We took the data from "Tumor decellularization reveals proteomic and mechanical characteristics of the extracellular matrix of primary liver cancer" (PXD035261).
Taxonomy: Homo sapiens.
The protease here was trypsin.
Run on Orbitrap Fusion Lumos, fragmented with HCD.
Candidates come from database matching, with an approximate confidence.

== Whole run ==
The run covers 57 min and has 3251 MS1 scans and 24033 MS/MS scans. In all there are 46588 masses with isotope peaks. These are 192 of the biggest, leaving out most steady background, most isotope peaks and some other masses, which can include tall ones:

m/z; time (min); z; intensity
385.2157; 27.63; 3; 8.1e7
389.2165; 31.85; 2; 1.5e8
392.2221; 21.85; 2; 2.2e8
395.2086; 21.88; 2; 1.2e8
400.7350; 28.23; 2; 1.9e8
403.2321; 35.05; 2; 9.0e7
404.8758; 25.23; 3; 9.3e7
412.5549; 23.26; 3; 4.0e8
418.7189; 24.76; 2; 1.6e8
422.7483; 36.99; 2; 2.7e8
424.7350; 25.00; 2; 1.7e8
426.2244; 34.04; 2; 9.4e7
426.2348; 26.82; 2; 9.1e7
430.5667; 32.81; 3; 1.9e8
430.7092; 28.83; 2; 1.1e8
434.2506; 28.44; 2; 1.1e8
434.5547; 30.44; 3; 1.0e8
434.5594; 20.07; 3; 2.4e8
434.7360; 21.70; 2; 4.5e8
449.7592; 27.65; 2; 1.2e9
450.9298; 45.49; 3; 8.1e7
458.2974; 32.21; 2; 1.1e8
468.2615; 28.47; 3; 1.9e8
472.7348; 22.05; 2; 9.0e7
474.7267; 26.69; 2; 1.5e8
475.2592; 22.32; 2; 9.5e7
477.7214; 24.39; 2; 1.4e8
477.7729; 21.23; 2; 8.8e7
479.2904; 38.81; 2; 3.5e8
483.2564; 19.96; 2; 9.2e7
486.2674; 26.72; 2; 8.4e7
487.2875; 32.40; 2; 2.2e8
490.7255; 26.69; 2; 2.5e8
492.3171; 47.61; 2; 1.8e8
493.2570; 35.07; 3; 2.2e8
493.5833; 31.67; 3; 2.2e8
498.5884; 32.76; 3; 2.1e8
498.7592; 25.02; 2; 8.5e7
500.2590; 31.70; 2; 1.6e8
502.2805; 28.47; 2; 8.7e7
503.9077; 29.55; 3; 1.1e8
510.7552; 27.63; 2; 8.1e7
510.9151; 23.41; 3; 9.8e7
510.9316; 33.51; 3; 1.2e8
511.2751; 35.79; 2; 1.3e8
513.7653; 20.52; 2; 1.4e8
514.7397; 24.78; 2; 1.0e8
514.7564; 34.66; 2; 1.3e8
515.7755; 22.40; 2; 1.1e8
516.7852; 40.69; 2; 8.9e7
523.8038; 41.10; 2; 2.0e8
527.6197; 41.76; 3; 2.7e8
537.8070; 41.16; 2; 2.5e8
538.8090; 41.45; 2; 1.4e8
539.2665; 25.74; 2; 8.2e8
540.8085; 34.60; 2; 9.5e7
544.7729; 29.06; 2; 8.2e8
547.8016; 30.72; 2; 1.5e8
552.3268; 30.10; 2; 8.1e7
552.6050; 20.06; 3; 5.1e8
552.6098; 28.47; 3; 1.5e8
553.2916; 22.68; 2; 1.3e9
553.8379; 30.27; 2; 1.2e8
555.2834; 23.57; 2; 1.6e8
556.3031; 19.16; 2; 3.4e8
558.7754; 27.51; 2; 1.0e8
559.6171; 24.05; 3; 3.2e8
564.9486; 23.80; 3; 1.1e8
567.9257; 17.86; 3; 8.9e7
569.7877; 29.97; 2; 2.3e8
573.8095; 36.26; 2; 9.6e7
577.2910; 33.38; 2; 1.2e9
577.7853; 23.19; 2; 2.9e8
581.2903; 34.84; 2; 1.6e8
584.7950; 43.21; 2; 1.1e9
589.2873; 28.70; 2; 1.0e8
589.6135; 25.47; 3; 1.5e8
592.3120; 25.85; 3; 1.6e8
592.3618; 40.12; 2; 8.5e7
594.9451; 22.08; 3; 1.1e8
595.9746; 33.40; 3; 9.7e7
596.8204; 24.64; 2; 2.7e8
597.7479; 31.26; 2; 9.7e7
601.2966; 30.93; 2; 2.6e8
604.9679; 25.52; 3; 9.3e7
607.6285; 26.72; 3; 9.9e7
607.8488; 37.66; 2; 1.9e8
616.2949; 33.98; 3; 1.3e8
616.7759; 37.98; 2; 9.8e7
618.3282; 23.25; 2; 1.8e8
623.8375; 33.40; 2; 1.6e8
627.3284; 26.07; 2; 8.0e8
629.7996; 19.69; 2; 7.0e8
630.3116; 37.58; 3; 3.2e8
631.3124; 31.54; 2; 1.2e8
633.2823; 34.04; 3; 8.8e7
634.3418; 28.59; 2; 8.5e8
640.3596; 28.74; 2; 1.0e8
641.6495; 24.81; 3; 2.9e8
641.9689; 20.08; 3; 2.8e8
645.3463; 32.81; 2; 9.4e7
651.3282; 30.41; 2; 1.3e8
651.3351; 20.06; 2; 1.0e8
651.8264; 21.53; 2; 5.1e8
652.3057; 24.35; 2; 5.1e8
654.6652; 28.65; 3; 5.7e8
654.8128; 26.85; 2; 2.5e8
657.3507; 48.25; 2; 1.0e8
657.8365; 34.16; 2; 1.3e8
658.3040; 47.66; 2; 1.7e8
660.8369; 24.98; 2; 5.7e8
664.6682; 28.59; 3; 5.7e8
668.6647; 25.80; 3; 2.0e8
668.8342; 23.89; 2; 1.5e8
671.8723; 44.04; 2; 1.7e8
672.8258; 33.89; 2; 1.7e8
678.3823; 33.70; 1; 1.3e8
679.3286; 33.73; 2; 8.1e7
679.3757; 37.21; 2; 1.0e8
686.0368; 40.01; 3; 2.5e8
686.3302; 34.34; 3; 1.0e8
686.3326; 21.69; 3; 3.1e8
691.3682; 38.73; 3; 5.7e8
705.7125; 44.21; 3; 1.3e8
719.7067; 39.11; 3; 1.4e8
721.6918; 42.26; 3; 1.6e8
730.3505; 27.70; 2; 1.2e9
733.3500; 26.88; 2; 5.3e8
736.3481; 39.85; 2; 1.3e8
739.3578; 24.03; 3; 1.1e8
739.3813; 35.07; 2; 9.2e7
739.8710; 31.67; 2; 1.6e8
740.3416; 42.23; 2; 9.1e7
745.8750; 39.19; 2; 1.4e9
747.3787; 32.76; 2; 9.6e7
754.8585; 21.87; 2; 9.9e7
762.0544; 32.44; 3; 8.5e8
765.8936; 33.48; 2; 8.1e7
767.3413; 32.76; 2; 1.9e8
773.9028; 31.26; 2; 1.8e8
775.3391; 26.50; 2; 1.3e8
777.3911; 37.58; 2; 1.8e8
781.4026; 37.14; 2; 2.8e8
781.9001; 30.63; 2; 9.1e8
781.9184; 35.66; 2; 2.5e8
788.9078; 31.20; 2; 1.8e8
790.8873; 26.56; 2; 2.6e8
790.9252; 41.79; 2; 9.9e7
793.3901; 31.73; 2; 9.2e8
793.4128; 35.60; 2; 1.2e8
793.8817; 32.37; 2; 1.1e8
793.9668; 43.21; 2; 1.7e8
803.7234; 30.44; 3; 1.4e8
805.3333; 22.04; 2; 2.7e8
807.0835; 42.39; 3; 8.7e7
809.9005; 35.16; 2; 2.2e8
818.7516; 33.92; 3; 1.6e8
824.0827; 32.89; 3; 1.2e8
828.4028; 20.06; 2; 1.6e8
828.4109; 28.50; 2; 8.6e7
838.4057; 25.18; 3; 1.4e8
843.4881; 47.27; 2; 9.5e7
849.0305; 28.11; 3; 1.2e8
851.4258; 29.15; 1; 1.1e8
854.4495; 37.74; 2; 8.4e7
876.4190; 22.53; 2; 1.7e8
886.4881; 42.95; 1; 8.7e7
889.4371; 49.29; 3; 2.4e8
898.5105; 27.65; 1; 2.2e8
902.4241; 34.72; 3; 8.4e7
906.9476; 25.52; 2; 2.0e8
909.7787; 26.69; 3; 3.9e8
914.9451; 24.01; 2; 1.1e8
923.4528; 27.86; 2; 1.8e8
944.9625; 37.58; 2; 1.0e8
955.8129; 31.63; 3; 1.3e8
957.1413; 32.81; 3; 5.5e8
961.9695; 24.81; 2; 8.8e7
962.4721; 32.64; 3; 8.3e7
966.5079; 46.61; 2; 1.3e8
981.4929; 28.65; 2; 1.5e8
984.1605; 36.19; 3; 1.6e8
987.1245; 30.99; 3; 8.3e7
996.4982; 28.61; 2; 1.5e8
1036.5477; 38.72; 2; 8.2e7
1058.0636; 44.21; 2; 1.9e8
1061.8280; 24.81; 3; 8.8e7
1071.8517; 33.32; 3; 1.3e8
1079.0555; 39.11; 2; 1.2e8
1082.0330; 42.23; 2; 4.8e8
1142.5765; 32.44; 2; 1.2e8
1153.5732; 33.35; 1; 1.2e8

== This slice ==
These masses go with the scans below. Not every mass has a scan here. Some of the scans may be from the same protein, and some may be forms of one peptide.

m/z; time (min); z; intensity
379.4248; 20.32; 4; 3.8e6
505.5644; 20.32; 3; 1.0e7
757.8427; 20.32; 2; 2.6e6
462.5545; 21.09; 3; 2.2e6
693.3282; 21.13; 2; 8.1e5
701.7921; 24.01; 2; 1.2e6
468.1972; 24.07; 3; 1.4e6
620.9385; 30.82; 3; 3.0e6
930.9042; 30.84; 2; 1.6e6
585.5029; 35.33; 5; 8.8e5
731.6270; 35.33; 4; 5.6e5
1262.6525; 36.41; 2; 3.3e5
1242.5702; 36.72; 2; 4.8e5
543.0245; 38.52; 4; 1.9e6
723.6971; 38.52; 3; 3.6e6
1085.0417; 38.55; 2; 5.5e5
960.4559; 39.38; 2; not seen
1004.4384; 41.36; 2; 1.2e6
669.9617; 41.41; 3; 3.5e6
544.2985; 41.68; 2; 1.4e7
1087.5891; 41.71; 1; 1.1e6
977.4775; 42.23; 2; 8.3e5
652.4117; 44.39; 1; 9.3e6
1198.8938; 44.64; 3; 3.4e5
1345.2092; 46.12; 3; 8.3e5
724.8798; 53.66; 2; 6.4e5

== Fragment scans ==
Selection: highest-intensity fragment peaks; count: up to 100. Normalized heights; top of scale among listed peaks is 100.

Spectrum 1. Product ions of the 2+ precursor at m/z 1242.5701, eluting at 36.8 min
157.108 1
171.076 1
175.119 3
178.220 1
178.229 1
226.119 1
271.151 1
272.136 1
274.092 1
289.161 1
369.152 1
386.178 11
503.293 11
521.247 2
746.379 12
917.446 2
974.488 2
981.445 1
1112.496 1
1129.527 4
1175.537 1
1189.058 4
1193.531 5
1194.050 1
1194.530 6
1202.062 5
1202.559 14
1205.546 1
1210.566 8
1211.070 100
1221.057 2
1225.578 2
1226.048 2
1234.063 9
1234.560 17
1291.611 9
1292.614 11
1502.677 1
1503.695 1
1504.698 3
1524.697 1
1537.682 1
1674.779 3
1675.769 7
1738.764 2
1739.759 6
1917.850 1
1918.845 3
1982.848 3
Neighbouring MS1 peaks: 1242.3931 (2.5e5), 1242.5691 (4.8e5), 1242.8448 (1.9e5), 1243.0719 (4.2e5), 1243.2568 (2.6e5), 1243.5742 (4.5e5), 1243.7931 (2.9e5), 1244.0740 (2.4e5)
Best candidate: RNDYATM[+15.9949]LPDSTEIDQDTINR
Match confidence: very likely
Competing matches: none found
Fragment assignments: 1234.56: p-NH3++ M+1, 746.38: y_6, 503.29: y_4, 1292.61: y_11 M+1, 386.18: b_3, 1234.06: p-NH3++, 1291.61: y_11, 1210.57: p-CH4SO++, 1194.53: b_10 M+1, 1193.53: b_10, 1129.53: b_10-CH4SO, 175.12: y_1, 1738.76: b_15, 917.45: b_8-CH4SO, 974.49: y_8, 1503.70: y_13, 369.15: b_3-NH3, 981.45: b_8, 272.14: y_2-NH3, 289.16: y_2, 157.11: y_1-H2O, 271.15: b_2, 1917.85: b_17-CH4SO

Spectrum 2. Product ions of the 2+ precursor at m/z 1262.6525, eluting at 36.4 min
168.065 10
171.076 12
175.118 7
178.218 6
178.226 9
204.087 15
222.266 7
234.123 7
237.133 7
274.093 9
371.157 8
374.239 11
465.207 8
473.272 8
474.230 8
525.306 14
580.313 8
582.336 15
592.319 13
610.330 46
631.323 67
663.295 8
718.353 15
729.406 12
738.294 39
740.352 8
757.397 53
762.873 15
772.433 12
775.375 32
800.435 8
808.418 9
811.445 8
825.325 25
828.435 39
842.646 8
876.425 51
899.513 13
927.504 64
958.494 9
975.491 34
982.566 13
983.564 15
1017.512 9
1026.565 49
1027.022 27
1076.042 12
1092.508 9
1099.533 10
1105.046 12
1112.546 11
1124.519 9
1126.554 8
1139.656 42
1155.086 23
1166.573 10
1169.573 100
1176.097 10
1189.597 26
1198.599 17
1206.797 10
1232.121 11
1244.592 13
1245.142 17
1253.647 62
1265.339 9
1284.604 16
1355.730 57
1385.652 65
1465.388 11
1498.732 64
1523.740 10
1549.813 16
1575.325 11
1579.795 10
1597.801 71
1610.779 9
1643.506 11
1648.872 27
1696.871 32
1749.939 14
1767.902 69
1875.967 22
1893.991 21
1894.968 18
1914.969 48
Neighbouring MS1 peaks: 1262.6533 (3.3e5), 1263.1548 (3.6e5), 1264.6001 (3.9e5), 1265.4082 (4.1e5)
Best candidate: SKGTVHFAVVITDGHVTGSPC[+57.0215]GGIK
Match confidence: near certain
Competing matches: none found
Fragment assignments: 1169.57: y_12, 1597.80: y_16, 1767.90: y_18, 631.32: y_6, 1385.65: y_14, 927.50: b_9, 1498.73: y_15, 1253.65: p-H2O++, 1355.73: b_13, 757.40: b_7, 876.43: y_9, 1026.57: b_10, 1914.97: y_19, 610.33: b_6, 1139.66: b_11, 828.44: b_8, 975.49: y_10, 775.38: y_8, 1696.87: y_17, 1648.87: b_16, 1189.60: b_24++, 1155.09: y_23++, 1875.97: b_19-H2O, 1893.99: b_19, 1549.81: b_15, 1284.60: y_13, 582.34: a_6, 718.35: y_7, 1749.94: b_17, 899.51: a_9, 592.32: b_6-H2O, 1076.04: b_21++, 729.41: a_7, 1112.55: y_11, 374.24: y_4, 1579.80: y_16-H2O, 1017.51: y_20-H2O++, 473.27: b_5, 800.44: a_8, 237.13: int. VH

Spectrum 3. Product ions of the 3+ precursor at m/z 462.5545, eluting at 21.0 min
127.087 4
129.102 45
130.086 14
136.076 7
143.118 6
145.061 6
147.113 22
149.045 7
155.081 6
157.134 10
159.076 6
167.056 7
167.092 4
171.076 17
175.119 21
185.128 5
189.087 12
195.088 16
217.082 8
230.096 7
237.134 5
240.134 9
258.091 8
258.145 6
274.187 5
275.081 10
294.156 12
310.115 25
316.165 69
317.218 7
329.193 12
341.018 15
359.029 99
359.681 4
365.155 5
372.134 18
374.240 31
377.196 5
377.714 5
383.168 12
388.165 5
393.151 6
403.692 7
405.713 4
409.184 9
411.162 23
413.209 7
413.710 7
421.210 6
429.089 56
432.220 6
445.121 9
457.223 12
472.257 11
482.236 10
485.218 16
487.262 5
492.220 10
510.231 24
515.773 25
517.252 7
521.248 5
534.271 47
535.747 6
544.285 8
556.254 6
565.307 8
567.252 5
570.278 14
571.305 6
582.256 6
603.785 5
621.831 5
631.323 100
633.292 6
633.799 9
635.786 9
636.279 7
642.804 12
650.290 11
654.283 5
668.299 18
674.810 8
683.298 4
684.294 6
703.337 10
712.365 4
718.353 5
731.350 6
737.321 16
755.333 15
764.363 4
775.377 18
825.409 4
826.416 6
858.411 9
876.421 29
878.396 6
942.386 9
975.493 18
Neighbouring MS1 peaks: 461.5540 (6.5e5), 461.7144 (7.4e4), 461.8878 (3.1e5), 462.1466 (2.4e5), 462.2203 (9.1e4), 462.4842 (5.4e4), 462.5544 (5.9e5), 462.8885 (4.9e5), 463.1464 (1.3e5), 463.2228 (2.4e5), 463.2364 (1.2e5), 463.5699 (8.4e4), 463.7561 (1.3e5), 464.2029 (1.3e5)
Relative to scan 2, this peptide measures about 1138.65 Da lighter. Shared peaks include that scan's y_4, y_6, y_7, y_8, y_9 and y_10. Shifted by that mass: scan 2's b_13 to 217.08 (b_2 here), b_15 to 411.16 (b_4 here), b_16 to 510.23 (b_5 here), b_19 to 755.33 (b_8 here).
Best candidate: TDGHVTGSPC[+57.0215]GGIK
Match confidence: near certain
Competing matches: none found
Fragment assignments: 631.32: y_6, 316.17: y_6++, 534.27: y_5, 129.10: y_1-H2O, 374.24: y_4, 876.42: y_9, 310.12: int. DGH, 510.23: b_5, 411.16: b_4, 147.11: y_1, 775.38: y_8, 975.49: y_10, 372.13: int. PC[+57.0215]GG, 668.30: b_7, 195.09: int. GH, 485.22: int. PC[+57.0215]GGI, 737.32: b_8-H2O, 755.33: b_8, 130.09: y_1-NH3, 642.80: y_13++, 383.17: a_4, 294.16: int. GHV, 189.09: a_2, 650.29: b_7-H2O, 482.24: a_5, 275.08: int. C[+57.0215]GG, 492.22: b_5-H2O, 858.41: y_9-H2O, 409.18: int. DGHV, 240.13: int. VTG-H2O, 633.80: y_13-H2O++, 217.08: b_2, 258.09: int. PC[+57.0215], 230.10: int. PC[+57.0215]-CO, 317.22: y_3, 258.15: int. VTG, 145.06: int. GS, 393.15: b_4-H2O, 159.08: int. TG, 388.17: int. C[+57.0215]GGI, 718.35: y_7, 237.13: int. HV, 359.68: y_7++, 167.09: int. GH-CO

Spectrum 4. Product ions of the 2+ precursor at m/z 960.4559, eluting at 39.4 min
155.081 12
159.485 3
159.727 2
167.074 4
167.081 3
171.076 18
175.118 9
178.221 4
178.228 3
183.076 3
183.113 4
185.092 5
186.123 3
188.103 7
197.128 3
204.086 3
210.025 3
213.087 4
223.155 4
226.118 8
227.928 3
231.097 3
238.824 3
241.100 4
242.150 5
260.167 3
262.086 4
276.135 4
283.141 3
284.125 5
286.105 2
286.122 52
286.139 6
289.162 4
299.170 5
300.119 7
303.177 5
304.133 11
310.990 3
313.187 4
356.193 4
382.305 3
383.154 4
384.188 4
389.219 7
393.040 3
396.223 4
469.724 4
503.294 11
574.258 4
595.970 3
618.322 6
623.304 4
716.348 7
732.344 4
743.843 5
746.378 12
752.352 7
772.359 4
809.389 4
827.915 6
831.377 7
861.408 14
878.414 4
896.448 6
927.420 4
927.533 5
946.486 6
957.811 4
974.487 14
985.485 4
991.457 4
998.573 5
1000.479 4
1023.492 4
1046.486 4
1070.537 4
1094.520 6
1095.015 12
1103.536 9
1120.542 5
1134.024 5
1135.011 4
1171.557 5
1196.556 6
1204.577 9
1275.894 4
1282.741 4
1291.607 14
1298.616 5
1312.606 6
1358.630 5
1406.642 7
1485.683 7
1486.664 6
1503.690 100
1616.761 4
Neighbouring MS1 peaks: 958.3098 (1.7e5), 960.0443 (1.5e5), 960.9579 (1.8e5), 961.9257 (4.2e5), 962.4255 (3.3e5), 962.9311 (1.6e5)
Against scan 1, the neutral mass is about 564.23 Da lighter. Recurring here: that scan's y_1, y_2, y_4, y_6, y_8, y_11 and y_13.
Best candidate: ATMLPDSTEIDQDTINR
Match confidence: near certain
Competing matches: none found
Fragment assignments: 1503.69: y_13, 286.12: b_3-H2O, 974.49: y_8, 861.41: y_7, 1291.61: y_11, 746.38: y_6, 155.08: b_2-H2O, 304.13: b_3, 503.29: y_4, 1204.58: y_10, 175.12: y_1, 1103.54: y_9, 752.35: y_13++, 1485.68: y_13-H2O, 1406.64: y_12, 300.12: int. PDS, 618.32: y_5, 1486.66: y_13-NH3, 743.84: y_13-NH3++, 185.09: int. PD-CO, 1616.76: y_14, 213.09: int. PD, 289.16: y_2, 276.14: a_3, 231.10: int. TE

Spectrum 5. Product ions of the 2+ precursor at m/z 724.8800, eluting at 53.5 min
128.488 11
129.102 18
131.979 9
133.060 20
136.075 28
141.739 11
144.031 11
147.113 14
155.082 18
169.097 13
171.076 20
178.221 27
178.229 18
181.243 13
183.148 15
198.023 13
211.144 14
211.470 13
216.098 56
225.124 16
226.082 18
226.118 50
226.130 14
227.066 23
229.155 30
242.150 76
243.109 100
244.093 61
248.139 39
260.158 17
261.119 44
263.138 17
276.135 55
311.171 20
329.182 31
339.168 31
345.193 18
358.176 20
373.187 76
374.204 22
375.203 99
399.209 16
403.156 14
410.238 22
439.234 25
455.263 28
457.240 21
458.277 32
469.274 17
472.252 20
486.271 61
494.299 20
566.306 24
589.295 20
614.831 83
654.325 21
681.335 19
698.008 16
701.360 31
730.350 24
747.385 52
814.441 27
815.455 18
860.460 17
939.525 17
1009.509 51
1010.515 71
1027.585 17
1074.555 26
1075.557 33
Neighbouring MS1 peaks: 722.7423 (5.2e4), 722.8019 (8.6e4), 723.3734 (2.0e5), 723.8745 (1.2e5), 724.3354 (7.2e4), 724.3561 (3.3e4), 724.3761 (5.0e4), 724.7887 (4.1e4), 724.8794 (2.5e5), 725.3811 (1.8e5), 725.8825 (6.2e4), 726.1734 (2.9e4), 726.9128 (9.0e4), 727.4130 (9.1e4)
Best candidate: QFVPQFISQLQN
Match confidence: near certain
Competing matches: none found
Fragment assignments: 243.11: y_2-H2O, 375.20: b_3, 373.19: int. PQF, 244.09: y_2-NH3, 486.27: int. PQFI, 276.14: b_2, 747.39: b_6, 261.12: y_2, 248.14: a_2, 1075.56: b_9, 329.18: int. ISQ, 701.36: int. PQFISQ, 1074.56: y_9, 730.35: b_6-NH3, 374.20: y_3, 457.24: int. SQLQ, 133.06: y_1, 589.30: y_5, 472.25: b_4, 311.17: int. ISQ-H2O, 358.18: b_3-NH3, 860.46: b_7

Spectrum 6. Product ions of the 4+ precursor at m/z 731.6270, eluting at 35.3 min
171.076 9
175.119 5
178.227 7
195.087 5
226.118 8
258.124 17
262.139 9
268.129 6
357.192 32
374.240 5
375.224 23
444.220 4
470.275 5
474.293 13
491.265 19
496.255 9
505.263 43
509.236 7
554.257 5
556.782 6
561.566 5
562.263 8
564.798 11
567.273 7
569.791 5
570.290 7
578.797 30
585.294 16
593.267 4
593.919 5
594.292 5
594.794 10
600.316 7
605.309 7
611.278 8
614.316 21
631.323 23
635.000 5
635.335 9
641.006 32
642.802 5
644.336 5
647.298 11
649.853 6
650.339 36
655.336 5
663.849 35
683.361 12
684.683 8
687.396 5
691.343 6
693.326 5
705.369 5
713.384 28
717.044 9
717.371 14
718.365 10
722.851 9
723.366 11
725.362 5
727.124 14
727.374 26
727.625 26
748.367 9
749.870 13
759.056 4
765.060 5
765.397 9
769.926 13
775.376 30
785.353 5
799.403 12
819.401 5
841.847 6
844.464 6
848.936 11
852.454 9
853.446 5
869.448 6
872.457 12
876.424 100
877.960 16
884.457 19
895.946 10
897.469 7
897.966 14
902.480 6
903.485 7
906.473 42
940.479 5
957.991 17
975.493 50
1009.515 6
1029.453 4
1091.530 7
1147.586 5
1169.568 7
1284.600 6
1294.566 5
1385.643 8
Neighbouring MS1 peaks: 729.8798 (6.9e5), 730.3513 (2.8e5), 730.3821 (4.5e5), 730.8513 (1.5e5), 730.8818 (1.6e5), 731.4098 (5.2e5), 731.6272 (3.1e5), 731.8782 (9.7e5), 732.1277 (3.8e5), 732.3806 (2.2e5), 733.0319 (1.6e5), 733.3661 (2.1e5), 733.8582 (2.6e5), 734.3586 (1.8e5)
Compared with scan 2, the neutral mass is about 399.19 Da heavier. Shared peaks include scan 2's y_4, y_6, y_8, y_9, y_10, y_12, y_13 and y_14. Moved by the same mass: that scan's b_5 to 872.46 (b_8 here), b_6 to 1009.52 (b_9 here).
Best candidate: QDRSKGTVHFAVVITDGHVTGSPC[+57.0215]GGIK
Match confidence: near certain
Competing matches: none found
Fragment assignments: 876.42: y_9, 975.49: y_10, 505.26: b_9++, 906.47: b_17++, 650.34: b_18+++, 663.85: b_12++, 578.80: b_10++, 775.38: y_8, 713.38: b_13++, 727.37: p-NH3++++, 727.63: p-NH3++++ M+1, 631.32: y_6, 614.32: b_11++, 884.46: y_18++, 957.99: y_19++, 585.29: y_12++, 877.96: b_16++, 727.12: p-H2O++++, 897.97: b_17-NH3++, 749.87: y_15++, 769.93: b_14++, 683.36: b_19+++, 799.40: y_16++, 872.46: b_8, 848.94: y_17++, 717.04: b_20+++, 765.40: b_22+++ M+1, 496.26: b_9-H2O++, 1385.64: y_14, 684.68: y_20+++, 605.31: b_11-H2O++, 1169.57: y_12, 570.29: b_10-H2O++ M+1, 897.47: b_17-H2O++, 556.78: y_11++, 869.45: b_16-NH3++, 1284.60: y_13, 844.46: a_8, 1009.52: b_9, 569.79: b_10-H2O++, 693.33: y_14++, 195.09: int. GH, 374.24: y_4, 642.80: y_13++, 765.06: b_22+++, 655.34: b_12-NH3++

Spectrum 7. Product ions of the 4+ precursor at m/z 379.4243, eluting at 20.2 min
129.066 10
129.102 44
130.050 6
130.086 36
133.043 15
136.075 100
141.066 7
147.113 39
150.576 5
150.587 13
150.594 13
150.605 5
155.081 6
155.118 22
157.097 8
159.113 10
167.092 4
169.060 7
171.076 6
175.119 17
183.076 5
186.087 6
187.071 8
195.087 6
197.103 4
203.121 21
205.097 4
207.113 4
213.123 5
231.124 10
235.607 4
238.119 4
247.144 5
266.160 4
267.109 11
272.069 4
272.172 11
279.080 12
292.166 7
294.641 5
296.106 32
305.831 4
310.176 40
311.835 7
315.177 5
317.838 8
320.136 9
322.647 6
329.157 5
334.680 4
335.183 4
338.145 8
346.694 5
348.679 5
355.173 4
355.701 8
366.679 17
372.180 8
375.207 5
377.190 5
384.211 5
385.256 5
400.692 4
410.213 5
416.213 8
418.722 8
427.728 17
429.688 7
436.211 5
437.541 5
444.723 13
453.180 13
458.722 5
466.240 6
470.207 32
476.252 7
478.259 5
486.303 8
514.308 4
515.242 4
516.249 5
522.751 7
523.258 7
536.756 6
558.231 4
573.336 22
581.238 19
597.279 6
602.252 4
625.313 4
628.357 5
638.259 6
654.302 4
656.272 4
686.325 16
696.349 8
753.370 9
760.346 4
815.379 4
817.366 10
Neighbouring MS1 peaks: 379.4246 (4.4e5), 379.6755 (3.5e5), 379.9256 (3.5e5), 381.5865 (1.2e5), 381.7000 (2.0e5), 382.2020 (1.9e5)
Best candidate: VMKHEAYGEC[+57.0215]YK
Match confidence: near certain
Competing matches: none found
Fragment assignments: 136.08: imm. Y, 129.10: y_1-H2O, 310.18: y_2, 147.11: y_1, 130.09: y_1-NH3, 470.21: y_3, 203.12: a_2, 581.24: y_4-H2O, 133.04: imm. C(cam), 453.18: y_3-NH3, 320.14: int. HEA-H2O, 338.15: int. HEA, 696.35: b_6, 292.17: y_2-H2O, 466.24: int. KHEA, 638.26: y_5-H2O, 478.26: b_4-H2O, 348.68: b_6++, 458.72: b_8++, 656.27: y_5, 625.31: b_5, 235.61: y_3++

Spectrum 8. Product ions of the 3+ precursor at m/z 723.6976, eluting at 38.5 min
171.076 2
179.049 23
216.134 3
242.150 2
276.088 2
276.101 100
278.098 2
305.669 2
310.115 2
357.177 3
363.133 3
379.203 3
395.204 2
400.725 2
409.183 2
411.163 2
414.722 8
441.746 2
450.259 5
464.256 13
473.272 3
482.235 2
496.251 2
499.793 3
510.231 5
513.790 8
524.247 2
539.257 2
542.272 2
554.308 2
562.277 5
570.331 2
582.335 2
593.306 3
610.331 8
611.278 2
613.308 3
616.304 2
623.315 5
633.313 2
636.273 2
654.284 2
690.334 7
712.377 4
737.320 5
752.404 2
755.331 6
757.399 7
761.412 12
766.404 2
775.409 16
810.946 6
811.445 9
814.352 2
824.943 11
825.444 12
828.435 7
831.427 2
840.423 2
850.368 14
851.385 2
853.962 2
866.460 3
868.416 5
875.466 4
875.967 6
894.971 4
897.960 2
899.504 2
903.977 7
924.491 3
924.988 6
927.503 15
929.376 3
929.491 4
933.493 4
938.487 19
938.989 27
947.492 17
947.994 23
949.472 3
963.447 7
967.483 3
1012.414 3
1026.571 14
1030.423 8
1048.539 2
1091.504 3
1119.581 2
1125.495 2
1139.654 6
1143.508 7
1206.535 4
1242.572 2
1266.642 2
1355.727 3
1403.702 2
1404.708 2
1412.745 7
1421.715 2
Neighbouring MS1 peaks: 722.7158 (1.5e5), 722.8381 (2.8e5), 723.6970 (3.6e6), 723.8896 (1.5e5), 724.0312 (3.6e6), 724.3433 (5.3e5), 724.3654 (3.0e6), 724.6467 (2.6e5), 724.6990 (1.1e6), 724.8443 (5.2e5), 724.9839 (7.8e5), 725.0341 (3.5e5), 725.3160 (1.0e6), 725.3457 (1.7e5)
Compared with scan 2, this peptide measures about 355.22 Da lighter. Shared peaks include scan 2's b_5, b_6, b_7, b_8, b_9, b_10, b_11 and b_13. Moved by the same mass: that scan's y_6 to 276.10 (y_2 here), y_7 to 363.13 (y_3 here), y_12 to 814.35 (y_8 here), y_13 to 929.38 (y_9 here), y_14 to 1030.42 (y_10 here).
Best candidate: SKGTVHFAVVITDGHVTGSPC[+57.0215]
Match confidence: near certain
Competing matches: none found
Fragment assignments: 276.10: y_2, 938.99: b_19-NH3++, 179.05: y_1, 947.99: b_19++ M+1, 938.49: b_19-H2O++, 947.49: b_19++, 775.41: b_15++, 927.50: b_9, 1026.57: b_10, 464.26: b_9++, 825.44: b_16++ M+1, 824.94: b_16++, 513.79: b_10++, 1030.42: y_10, 610.33: b_6, 414.72: b_8++, 903.98: b_18++, 828.44: b_8, 757.40: b_7, 1412.75: b_14, 1143.51: y_11, 1139.65: b_11, 875.97: b_17++ M+1, 875.47: b_17++, 894.97: b_18-H2O++, 1355.73: b_13, 363.13: y_3, 216.13: b_2, 473.27: b_5, 593.31: b_6-NH3, 1012.41: y_10-H2O, 379.20: b_7++, 929.38: y_9, 357.18: b_4-NH3, 866.46: b_17-H2O++, 411.16: int. TDGH, 1242.57: y_12, 570.33: b_11++, 899.50: a_9, 814.35: y_8, 1125.50: y_11-H2O, 395.20: int. GTVH, 766.40: b_15-H2O++, 409.18: int. DGHV, 310.12: int. DGH, 305.67: b_6++, 582.34: a_6

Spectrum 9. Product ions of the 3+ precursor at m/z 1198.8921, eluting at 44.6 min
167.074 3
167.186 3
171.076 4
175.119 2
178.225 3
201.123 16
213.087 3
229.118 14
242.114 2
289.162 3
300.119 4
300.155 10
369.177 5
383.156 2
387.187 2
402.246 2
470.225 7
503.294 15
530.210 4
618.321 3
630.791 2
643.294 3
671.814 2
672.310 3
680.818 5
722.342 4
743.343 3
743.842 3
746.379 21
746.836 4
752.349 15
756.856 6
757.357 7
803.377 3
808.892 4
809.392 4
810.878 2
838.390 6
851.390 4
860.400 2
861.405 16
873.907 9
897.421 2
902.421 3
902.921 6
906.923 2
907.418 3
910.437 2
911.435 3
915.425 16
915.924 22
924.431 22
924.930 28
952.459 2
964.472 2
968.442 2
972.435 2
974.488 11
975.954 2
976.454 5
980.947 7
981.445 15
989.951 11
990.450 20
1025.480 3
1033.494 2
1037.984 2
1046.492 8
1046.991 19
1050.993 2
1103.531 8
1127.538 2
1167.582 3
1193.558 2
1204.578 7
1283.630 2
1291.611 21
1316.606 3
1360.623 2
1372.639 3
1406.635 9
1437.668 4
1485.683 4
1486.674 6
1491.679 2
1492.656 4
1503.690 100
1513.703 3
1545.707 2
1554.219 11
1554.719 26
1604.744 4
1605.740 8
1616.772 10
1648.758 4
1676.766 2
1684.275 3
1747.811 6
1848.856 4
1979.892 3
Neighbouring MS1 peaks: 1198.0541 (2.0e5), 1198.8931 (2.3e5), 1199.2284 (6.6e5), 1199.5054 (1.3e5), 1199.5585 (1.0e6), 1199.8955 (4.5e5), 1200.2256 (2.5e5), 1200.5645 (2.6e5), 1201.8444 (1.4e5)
Compared with scan 4, the neutral mass is about 1674.76 Da heavier. The peaks in common include scan 4's y_8, y_9, y_10, y_11, y_12, y_13, y_13++ and y_14.
Best candidate: DIASTPHELYRNDYATMLPDSTEIDQDTINR
Match confidence: near certain
Competing matches: none found
Fragment assignments: 1503.69: y_13, 924.93: y_16++, 1554.72: y_26++ M+1, 915.92: b_16-NH3++, 924.43: b_16++, 1291.61: y_11, 746.38: y_6, 990.45: b_17++ M+1, 1046.99: b_18++ M+1, 861.41: y_7, 201.12: a_2, 915.43: b_16-H2O++, 503.29: y_4, 981.45: b_17-NH3++, 752.35: y_13++, 229.12: b_2, 989.95: b_17++, 974.49: y_8, 1554.22: y_26++, 300.16: b_3, 1616.77: y_14, 1406.64: y_12, 873.91: b_15++, 1046.49: b_18++, 1103.53: y_9, 1204.58: y_10, 470.23: b_5-H2O, 980.95: b_17-H2O++, 757.36: b_13++ M+1, 1486.67: y_13-NH3, 1747.81: y_15, 838.39: b_14++, 756.86: b_13++, 369.18: b_4-H2O, 1848.86: y_16, 809.39: y_14++ M+1, 1485.68: y_13-H2O, 722.34: b_7, 300.12: int. PDS, 1604.74: y_27++, 851.39: b_8, 808.89: y_14++, 530.21: int. PDSTE, 213.09: int. PD, 289.16: y_2, 618.32: y_5, 643.29: int. PDSTEI, 743.84: y_13-NH3++, 1372.64: y_23++, 743.34: y_13-H2O++, 175.12: y_1, 1545.71: y_26-NH3++, 1037.98: b_18-NH3++, 964.47: b_9, 387.19: b_4, 402.25: y_3, 1127.54: b_10, 1283.63: b_11

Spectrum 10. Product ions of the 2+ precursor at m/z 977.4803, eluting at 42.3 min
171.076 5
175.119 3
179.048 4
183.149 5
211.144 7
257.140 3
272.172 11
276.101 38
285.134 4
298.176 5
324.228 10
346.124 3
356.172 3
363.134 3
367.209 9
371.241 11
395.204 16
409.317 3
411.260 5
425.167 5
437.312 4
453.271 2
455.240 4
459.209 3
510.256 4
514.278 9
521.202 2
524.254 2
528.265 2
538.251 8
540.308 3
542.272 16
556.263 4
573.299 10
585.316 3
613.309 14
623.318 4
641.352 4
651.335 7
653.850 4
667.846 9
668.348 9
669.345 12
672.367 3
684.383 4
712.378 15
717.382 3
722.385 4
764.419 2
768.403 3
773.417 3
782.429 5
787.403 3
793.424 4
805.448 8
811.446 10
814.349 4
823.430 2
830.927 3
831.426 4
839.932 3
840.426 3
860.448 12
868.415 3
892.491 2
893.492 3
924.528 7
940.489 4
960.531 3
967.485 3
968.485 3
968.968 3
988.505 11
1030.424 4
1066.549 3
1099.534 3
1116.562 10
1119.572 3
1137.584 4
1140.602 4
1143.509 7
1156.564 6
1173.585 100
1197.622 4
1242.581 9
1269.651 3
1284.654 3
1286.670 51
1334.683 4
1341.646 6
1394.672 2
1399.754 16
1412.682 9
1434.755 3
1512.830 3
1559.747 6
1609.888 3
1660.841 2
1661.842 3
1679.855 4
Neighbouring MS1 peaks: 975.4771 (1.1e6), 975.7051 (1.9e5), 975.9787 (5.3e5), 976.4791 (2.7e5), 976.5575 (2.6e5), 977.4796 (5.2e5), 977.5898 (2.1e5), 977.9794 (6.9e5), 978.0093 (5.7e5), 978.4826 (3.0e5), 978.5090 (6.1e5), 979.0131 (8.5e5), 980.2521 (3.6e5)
Relative to scan 8, this peptide measures about 215.12 Da lighter. Recurring here: scan 8's y_1, y_2, y_3, y_8, y_10, y_11 and y_12. Moved by the same mass: scan 8's b_6 to 395.20 (b_4 here), b_7 to 542.27 (b_5 here), b_8 to 613.31 (b_6 here), b_9 to 712.38 (b_7 here), b_10 to 811.45 (b_8 here).
Best candidate: GTVHFAVVITDGHVTGSPC[+57.0215]
Match confidence: near certain
Competing matches: none found
Fragment assignments: 276.10: y_2, 542.27: b_5, 395.20: b_4, 712.38: b_7, 613.31: b_6, 811.45: b_8, 668.35: b_13++ M+1, 367.21: a_4, 1412.68: y_14, 667.85: b_13++, 514.28: a_5, 1242.58: y_12, 924.53: b_9, 1143.51: y_11, 1341.65: y_13, 1559.75: y_15, 1140.60: b_11, 179.05: y_1, 1334.68: b_13, 684.38: a_7, 1030.42: y_10, 1197.62: b_12, 831.43: b_17-H2O++ M+1, 814.35: y_8, 455.24: int. VHFA, 363.13: y_3, 840.43: b_17++ M+1, 717.38: b_14++, 830.93: b_17-H2O++, 1661.84: b_17-H2O M+1, 585.32: a_6, 787.40: b_16-H2O++, 839.93: b_17++, 356.17: int. HFA, 968.97: p-NH3++, 1660.84: b_17-H2O, 1394.67: y_14-H2O, 521.20: y_5

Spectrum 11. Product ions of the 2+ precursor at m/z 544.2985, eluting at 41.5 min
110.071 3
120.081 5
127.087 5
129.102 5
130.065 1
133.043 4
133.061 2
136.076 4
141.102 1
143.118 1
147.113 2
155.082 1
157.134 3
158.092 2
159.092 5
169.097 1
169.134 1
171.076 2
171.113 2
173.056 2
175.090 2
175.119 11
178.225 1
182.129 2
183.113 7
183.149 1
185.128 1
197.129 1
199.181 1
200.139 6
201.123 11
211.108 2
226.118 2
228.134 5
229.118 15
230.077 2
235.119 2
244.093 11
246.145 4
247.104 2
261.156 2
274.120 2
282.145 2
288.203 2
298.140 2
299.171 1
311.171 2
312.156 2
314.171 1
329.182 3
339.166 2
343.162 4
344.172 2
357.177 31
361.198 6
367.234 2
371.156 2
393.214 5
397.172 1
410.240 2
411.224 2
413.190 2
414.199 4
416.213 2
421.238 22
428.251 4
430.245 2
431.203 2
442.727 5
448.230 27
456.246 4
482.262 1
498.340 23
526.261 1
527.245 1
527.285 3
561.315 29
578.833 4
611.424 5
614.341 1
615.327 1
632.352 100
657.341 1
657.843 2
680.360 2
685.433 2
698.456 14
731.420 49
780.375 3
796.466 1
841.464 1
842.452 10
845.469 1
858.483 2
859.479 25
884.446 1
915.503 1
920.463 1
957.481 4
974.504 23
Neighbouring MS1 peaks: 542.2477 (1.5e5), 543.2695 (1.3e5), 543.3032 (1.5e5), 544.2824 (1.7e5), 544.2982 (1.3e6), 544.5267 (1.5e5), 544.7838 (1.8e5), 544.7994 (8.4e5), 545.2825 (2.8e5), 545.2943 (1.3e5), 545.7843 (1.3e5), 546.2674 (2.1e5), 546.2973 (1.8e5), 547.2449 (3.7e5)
Best candidate: LDQVALSWR
Match confidence: near certain
Competing matches: none found
Fragment assignments: 632.35: y_5, 731.42: y_6, 357.18: b_3, 561.32: y_4, 448.23: y_3, 859.48: y_7, 974.50: y_8, 421.24: y_7-H2O++, 229.12: b_2, 244.09: int. DQ, 201.12: a_2, 175.12: y_1, 842.45: y_7-NH3, 200.14: int. QV-CO, 361.20: y_2, 159.09: imm. W, 228.13: int. QV, 456.25: b_4, 343.16: int. DQV, 957.48: y_8-NH3, 428.25: a_4, 414.20: int. DQVA, 527.29: b_5, 329.18: a_3, 157.13: int. AL-CO, 339.17: b_3-H2O, 431.20: y_3-NH3, 274.12: int. SW, 211.11: b_2-H2O, 344.17: y_2-NH3, 430.25: y_7++, 158.09: y_1-NH3, 171.11: int. VA, 185.13: int. AL, 143.12: int. VA-CO, 615.33: y_5-NH3, 299.17: int. QVA, 841.46: y_7-H2O, 614.34: y_5-H2O

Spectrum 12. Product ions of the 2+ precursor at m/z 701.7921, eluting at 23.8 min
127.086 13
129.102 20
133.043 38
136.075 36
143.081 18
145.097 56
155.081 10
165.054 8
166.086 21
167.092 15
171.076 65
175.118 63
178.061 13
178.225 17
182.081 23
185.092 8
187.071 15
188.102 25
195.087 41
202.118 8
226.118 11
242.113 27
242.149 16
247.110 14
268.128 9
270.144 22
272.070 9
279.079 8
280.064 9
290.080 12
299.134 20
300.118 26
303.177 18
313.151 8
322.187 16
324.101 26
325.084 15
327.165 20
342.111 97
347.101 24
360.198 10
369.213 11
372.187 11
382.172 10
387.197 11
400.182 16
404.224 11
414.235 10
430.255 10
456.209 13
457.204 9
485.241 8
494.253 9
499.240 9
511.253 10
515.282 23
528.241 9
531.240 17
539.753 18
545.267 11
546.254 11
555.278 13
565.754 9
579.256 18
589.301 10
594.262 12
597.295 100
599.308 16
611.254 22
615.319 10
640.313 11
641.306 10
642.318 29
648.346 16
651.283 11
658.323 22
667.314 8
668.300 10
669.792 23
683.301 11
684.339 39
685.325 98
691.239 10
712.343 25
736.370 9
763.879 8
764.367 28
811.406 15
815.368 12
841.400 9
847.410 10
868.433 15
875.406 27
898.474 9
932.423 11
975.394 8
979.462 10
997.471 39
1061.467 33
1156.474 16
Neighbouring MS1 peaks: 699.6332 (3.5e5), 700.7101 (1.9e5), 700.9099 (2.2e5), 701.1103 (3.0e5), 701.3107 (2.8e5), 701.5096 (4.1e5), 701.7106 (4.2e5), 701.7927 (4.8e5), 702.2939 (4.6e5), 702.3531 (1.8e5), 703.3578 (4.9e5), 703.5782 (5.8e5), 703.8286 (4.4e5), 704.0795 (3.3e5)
Best candidate: VM[+15.9949]KHEAYGEC[+57.0215]Y
Match confidence: near certain
Competing matches: none found
Fragment assignments: 342.11: y_2, 997.47: b_9-CH4SO, 133.04: imm. C(cam), 136.08: imm. Y, 1061.47: b_9, 875.41: b_7, 324.10: y_2-H2O, 712.34: b_6, 669.79: p-CH4SO++, 182.08: y_1, 611.25: b_10++, 531.24: b_9++, 1156.47: y_9, 648.35: b_6-CH4SO, 868.43: b_8-CH4SO, 811.41: b_7-CH4SO, 247.11: b_2, 932.42: b_8, 847.41: a_7, 641.31: b_5, 691.24: y_5, 494.25: b_4-H2O

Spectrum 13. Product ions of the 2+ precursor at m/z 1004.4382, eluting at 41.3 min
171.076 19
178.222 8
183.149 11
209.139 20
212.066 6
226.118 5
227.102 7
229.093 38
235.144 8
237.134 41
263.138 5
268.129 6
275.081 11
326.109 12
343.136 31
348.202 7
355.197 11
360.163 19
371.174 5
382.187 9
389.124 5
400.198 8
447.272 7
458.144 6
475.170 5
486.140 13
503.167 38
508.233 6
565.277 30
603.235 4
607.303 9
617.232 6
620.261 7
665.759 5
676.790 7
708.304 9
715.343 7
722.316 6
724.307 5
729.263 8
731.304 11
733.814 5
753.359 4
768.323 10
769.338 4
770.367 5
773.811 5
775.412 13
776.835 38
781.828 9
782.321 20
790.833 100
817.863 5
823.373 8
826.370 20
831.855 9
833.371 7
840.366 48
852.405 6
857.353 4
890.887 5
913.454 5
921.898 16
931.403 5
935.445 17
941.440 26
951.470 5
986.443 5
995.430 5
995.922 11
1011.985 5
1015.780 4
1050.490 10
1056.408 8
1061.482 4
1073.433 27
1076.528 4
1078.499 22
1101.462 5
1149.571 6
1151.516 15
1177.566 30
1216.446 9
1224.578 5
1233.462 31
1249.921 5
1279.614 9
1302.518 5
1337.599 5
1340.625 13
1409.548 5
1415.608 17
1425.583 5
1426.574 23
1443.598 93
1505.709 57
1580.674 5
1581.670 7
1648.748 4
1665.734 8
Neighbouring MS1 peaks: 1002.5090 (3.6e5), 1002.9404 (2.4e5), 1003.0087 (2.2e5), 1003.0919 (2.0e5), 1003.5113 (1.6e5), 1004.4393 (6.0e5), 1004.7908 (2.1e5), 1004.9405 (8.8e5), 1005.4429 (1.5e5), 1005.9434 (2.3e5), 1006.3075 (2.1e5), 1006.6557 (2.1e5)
Best candidate: NNNC[+57.0215]PEKTDC[+57.0215]PIHVYF
Match confidence: near certain
Competing matches: none found
Fragment assignments: 790.83: b_13++, 1443.60: b_12, 1505.71: y_12, 840.37: b_14++, 237.13: int. HV, 503.17: b_4, 229.09: b_2, 343.14: b_3, 1233.46: b_10, 565.28: y_4, 1073.43: b_9, 1426.57: b_12-NH3, 209.14: int. HV-CO, 782.32: b_13-NH3++, 1415.61: a_12, 935.45: y_7, 921.90: b_15++, 1151.52: y_9, 775.41: y_6, 486.14: b_4-NH3, 326.11: b_3-NH3, 995.92: p-NH3++, 355.20: int. PEK, 275.08: int. NC[+57.0215], 731.30: int. PEKTDC[+57.0215], 831.86: b_14-NH3++, 1216.45: b_10-NH3, 1279.61: y_10, 781.83: b_13-H2O++, 1665.73: y_13, 1056.41: b_9-NH3, 235.14: int. VY-CO, 400.20: int. HVY, 729.26: b_6, 227.10: int. PE, 833.37: y_13++, 348.20: int. PIH, 447.27: int. PIHV, 508.23: int. C[+57.0215]PIH, 212.07: b_2-NH3, 617.23: b_10++, 371.17: int. C[+57.0215]PI, 665.76: b_11++, 1425.58: b_12-H2O, 389.12: int. NNC[+57.0215], 475.17: a_4, 263.14: int. VY, 995.43: p-H2O++, 753.36: y_12++, 857.35: b_7

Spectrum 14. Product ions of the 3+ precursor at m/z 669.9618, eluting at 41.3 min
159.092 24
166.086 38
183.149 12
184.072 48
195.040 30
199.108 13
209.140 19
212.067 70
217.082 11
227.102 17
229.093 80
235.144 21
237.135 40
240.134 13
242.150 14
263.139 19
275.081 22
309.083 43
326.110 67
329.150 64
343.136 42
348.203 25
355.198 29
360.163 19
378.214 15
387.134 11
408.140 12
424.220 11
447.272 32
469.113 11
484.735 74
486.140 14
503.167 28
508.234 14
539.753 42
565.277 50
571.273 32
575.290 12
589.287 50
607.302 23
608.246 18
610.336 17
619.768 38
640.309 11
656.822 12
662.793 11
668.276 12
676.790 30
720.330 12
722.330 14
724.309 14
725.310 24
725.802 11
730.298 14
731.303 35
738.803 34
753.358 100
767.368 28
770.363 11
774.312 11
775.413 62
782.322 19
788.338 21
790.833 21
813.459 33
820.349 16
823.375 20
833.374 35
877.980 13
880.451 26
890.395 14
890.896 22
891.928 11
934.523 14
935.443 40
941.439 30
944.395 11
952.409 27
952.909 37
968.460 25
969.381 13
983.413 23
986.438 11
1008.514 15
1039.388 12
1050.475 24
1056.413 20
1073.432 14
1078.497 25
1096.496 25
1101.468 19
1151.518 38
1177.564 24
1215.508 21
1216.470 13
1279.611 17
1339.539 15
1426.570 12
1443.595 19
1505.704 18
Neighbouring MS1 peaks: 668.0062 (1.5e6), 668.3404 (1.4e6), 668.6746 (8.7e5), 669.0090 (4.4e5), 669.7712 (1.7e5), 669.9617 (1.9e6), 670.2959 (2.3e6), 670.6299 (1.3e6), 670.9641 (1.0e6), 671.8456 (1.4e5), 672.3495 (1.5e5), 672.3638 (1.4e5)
Same neutral mass as scan 13, at another charge and at about the same time. The peaks in common include that scan's y_4, y_6, y_7, y_9, y_10, y_12, y_12++ and y_13++.
Best candidate: NNNC[+57.0215]PEKTDC[+57.0215]PIHVYF
Match confidence: near certain
Competing matches: none found
Fragment assignments: 753.36: y_12++, 229.09: b_2, 212.07: b_2-NH3, 326.11: b_3-NH3, 329.15: y_2, 775.41: y_6, 565.28: y_4, 343.14: b_3, 935.44: y_7, 166.09: y_1, 1151.52: y_9, 833.37: y_13++, 731.30: int. PEKTDC[+57.0215], 447.27: int. PIHV, 571.27: int. PEKTD, 355.20: int. PEK, 503.17: b_4, 348.20: int. PIH, 1050.48: y_8, 890.90: y_14++ M+1, 790.83: b_13++, 1056.41: b_9-NH3, 782.32: b_13-NH3++, 1443.60: b_12, 1505.70: y_12, 610.34: int. PIHVY, 1279.61: y_10, 486.14: b_4-NH3, 1073.43: b_9, 890.40: y_14++, 508.23: int. C[+57.0215]PIH, 1426.57: b_12-NH3, 387.13: int. C[+57.0215]PE, 640.31: y_10++

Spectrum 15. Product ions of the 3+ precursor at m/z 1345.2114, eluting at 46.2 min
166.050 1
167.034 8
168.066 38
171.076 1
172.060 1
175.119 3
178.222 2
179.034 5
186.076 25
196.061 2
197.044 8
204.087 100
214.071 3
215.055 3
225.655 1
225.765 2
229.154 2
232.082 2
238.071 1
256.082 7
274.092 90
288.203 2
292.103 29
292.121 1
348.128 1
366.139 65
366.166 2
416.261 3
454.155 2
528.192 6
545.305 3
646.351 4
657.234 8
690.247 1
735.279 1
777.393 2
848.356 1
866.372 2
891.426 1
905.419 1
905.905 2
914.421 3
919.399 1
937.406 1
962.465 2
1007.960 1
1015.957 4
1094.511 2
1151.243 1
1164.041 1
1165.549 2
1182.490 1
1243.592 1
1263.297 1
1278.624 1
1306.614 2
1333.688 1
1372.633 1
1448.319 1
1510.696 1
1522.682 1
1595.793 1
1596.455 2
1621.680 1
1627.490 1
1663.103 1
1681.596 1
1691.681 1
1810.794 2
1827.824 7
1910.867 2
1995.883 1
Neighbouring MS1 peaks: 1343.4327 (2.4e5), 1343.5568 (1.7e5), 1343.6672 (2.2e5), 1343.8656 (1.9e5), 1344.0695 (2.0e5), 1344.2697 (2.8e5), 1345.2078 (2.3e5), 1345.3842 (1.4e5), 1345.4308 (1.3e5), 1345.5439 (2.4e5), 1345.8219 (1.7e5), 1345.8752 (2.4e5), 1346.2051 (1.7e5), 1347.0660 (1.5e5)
Best candidate: GTFTDC[+57.0215]ALAN[+2204.7724]MTEQIR picked at isotope +1
Match confidence: very likely
Competing matches: none found
Fragment assignments: 204.09: oxonium HexNAc, 274.09: oxonium NeuAc-H2O, 366.14: oxonium HexHexNAc, 168.07: oxonium HexNAc-2H2O, 292.10: oxonium NeuAc, 186.08: oxonium HexNAc-H2O, 657.23: oxonium HexHexNAcNeuAc, 1827.82: Y0, 528.19: oxonium Hex2HexNAc, 646.35: y_5, 1015.96: Y1++, 175.12: y_1, 914.42: Y0++, 545.31: y_4, 416.26: y_3, 777.39: y_6, 962.47: y_8, 866.37: b_8, 288.20: y_2, 1306.61: y_11, 1182.49: b_11, 848.36: b_8-H2O, 735.28: b_7-H2O, 891.43: y_7, 1522.68: y_13, 937.41: b_9, 919.40: b_9-H2O

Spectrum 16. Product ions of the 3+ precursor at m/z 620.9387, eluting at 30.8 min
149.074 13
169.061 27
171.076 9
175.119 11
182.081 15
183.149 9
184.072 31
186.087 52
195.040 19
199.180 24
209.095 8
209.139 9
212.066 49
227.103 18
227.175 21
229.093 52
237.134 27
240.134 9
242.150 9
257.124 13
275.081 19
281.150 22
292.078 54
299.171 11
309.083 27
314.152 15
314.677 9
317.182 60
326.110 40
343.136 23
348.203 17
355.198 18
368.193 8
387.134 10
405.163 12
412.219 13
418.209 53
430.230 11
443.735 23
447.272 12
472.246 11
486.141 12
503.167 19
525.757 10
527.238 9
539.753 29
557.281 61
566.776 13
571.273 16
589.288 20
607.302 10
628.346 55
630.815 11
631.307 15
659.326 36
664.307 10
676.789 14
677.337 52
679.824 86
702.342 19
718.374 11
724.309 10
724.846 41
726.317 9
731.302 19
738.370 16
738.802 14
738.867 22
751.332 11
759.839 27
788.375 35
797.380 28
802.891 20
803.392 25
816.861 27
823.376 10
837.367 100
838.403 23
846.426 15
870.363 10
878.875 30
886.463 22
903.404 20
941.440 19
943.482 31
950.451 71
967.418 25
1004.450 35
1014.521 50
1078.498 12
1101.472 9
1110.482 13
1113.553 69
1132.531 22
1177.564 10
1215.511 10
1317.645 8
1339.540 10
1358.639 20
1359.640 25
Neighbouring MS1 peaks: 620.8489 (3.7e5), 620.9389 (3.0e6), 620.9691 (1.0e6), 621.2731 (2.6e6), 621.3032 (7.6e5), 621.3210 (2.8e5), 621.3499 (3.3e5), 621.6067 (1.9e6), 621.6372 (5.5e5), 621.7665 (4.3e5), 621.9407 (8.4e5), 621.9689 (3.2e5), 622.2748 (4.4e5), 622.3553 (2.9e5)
Compared with scan 13, the neutral mass is about 147.07 Da lighter. Recurring here: that scan's b_2, b_3 and b_4. Moved by the same mass: scan 13's y_4 to 418.21 (y_3 here), y_6 to 628.35 (y_5 here), y_7 to 788.38 (y_6 here), y_9 to 1004.45 (y_8 here), y_12 to 1358.64 (y_11 here).
Best candidate: NNNC[+57.0215]PEKTDC[+57.0215]PIHVY
Match confidence: near certain
Competing matches: none found
Fragment assignments: 679.82: y_11++, 628.35: y_5, 418.21: y_3, 229.09: b_2, 212.07: b_2-NH3, 326.11: b_3-NH3, 1004.45: y_8, 788.38: y_6, 759.84: y_12++, 816.86: y_13++, 1359.64: y_11 M+1, 343.14: b_3, 281.15: y_2, 1358.64: y_11, 903.40: y_7, 503.17: b_4, 731.30: int. PEKTDC[+57.0215], 355.20: int. PEK, 348.20: int. PIH, 571.27: int. PEKTD, 182.08: y_1, 566.78: y_9++, 486.14: b_4-NH3, 447.27: int. PIHV, 751.33: y_12-NH3++, 387.13: int. C[+57.0215]PE, 314.68: y_5++

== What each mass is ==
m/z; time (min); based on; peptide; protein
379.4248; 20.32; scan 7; VMKHEAYGEC[+57.0215]YK; COL6A2
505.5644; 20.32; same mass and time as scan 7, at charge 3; VMKHEAYGEC[+57.0215]YK; COL6A2
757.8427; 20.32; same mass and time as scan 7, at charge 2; VMKHEAYGEC[+57.0215]YK; COL6A2
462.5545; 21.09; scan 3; TDGHVTGSPC[+57.0215]GGIK; COL6A2
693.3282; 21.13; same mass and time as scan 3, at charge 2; TDGHVTGSPC[+57.0215]GGIK; COL6A2
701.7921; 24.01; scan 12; VM[+15.9949]KHEAYGEC[+57.0215]Y; COL6A2
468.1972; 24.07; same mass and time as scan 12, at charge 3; VM[+15.9949]KHEAYGEC[+57.0215]Y; COL6A2
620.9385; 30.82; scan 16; NNNC[+57.0215]PEKTDC[+57.0215]PIHVY; COL6A2
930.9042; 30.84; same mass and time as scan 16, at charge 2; NNNC[+57.0215]PEKTDC[+57.0215]PIHVY; COL6A2
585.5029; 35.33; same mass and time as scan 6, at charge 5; QDRSKGTVHFAVVITDGHVTGSPC[+57.0215]GGIK; COL6A2
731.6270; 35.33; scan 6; QDRSKGTVHFAVVITDGHVTGSPC[+57.0215]GGIK; COL6A2
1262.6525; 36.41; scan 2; SKGTVHFAVVITDGHVTGSPC[+57.0215]GGIK; COL6A2
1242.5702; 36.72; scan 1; RNDYATM[+15.9949]LPDSTEIDQDTINR; COL6A2
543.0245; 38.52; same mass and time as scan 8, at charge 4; SKGTVHFAVVITDGHVTGSPC[+57.0215]; COL6A2
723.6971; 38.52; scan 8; SKGTVHFAVVITDGHVTGSPC[+57.0215]; COL6A2
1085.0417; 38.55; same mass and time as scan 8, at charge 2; SKGTVHFAVVITDGHVTGSPC[+57.0215]; COL6A2
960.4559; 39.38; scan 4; ATMLPDSTEIDQDTINR; COL6A2
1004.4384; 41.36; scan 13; NNNC[+57.0215]PEKTDC[+57.0215]PIHVYF; COL6A2
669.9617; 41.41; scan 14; NNNC[+57.0215]PEKTDC[+57.0215]PIHVYF; COL6A2
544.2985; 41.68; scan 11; LDQVALSWR; COL6A2
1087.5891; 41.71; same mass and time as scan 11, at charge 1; LDQVALSWR; COL6A2
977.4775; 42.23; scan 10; GTVHFAVVITDGHVTGSPC[+57.0215]; COL6A2
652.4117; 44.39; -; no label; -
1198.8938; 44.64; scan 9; DIASTPHELYRNDYATMLPDSTEIDQDTINR; COL6A2
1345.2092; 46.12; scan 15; GTFTDC[+57.0215]ALAN[+2204.7724]MTEQIR picked at isotope +1; COL6A2
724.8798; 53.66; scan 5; QFVPQFISQLQN; COL6A2

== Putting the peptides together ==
- Scans 1, 2, 3, 4, 5, 6, 7, 8, 9, 10, 11, 12, 13, 14, 15 and 16: 15 peptides of Collagen alpha-2(VI) chain (COL6A2, P12110). These scans cover residues 34-49, 72-83, 87-95, 131-174, 203-233 and 237-248 of its 1019 residues.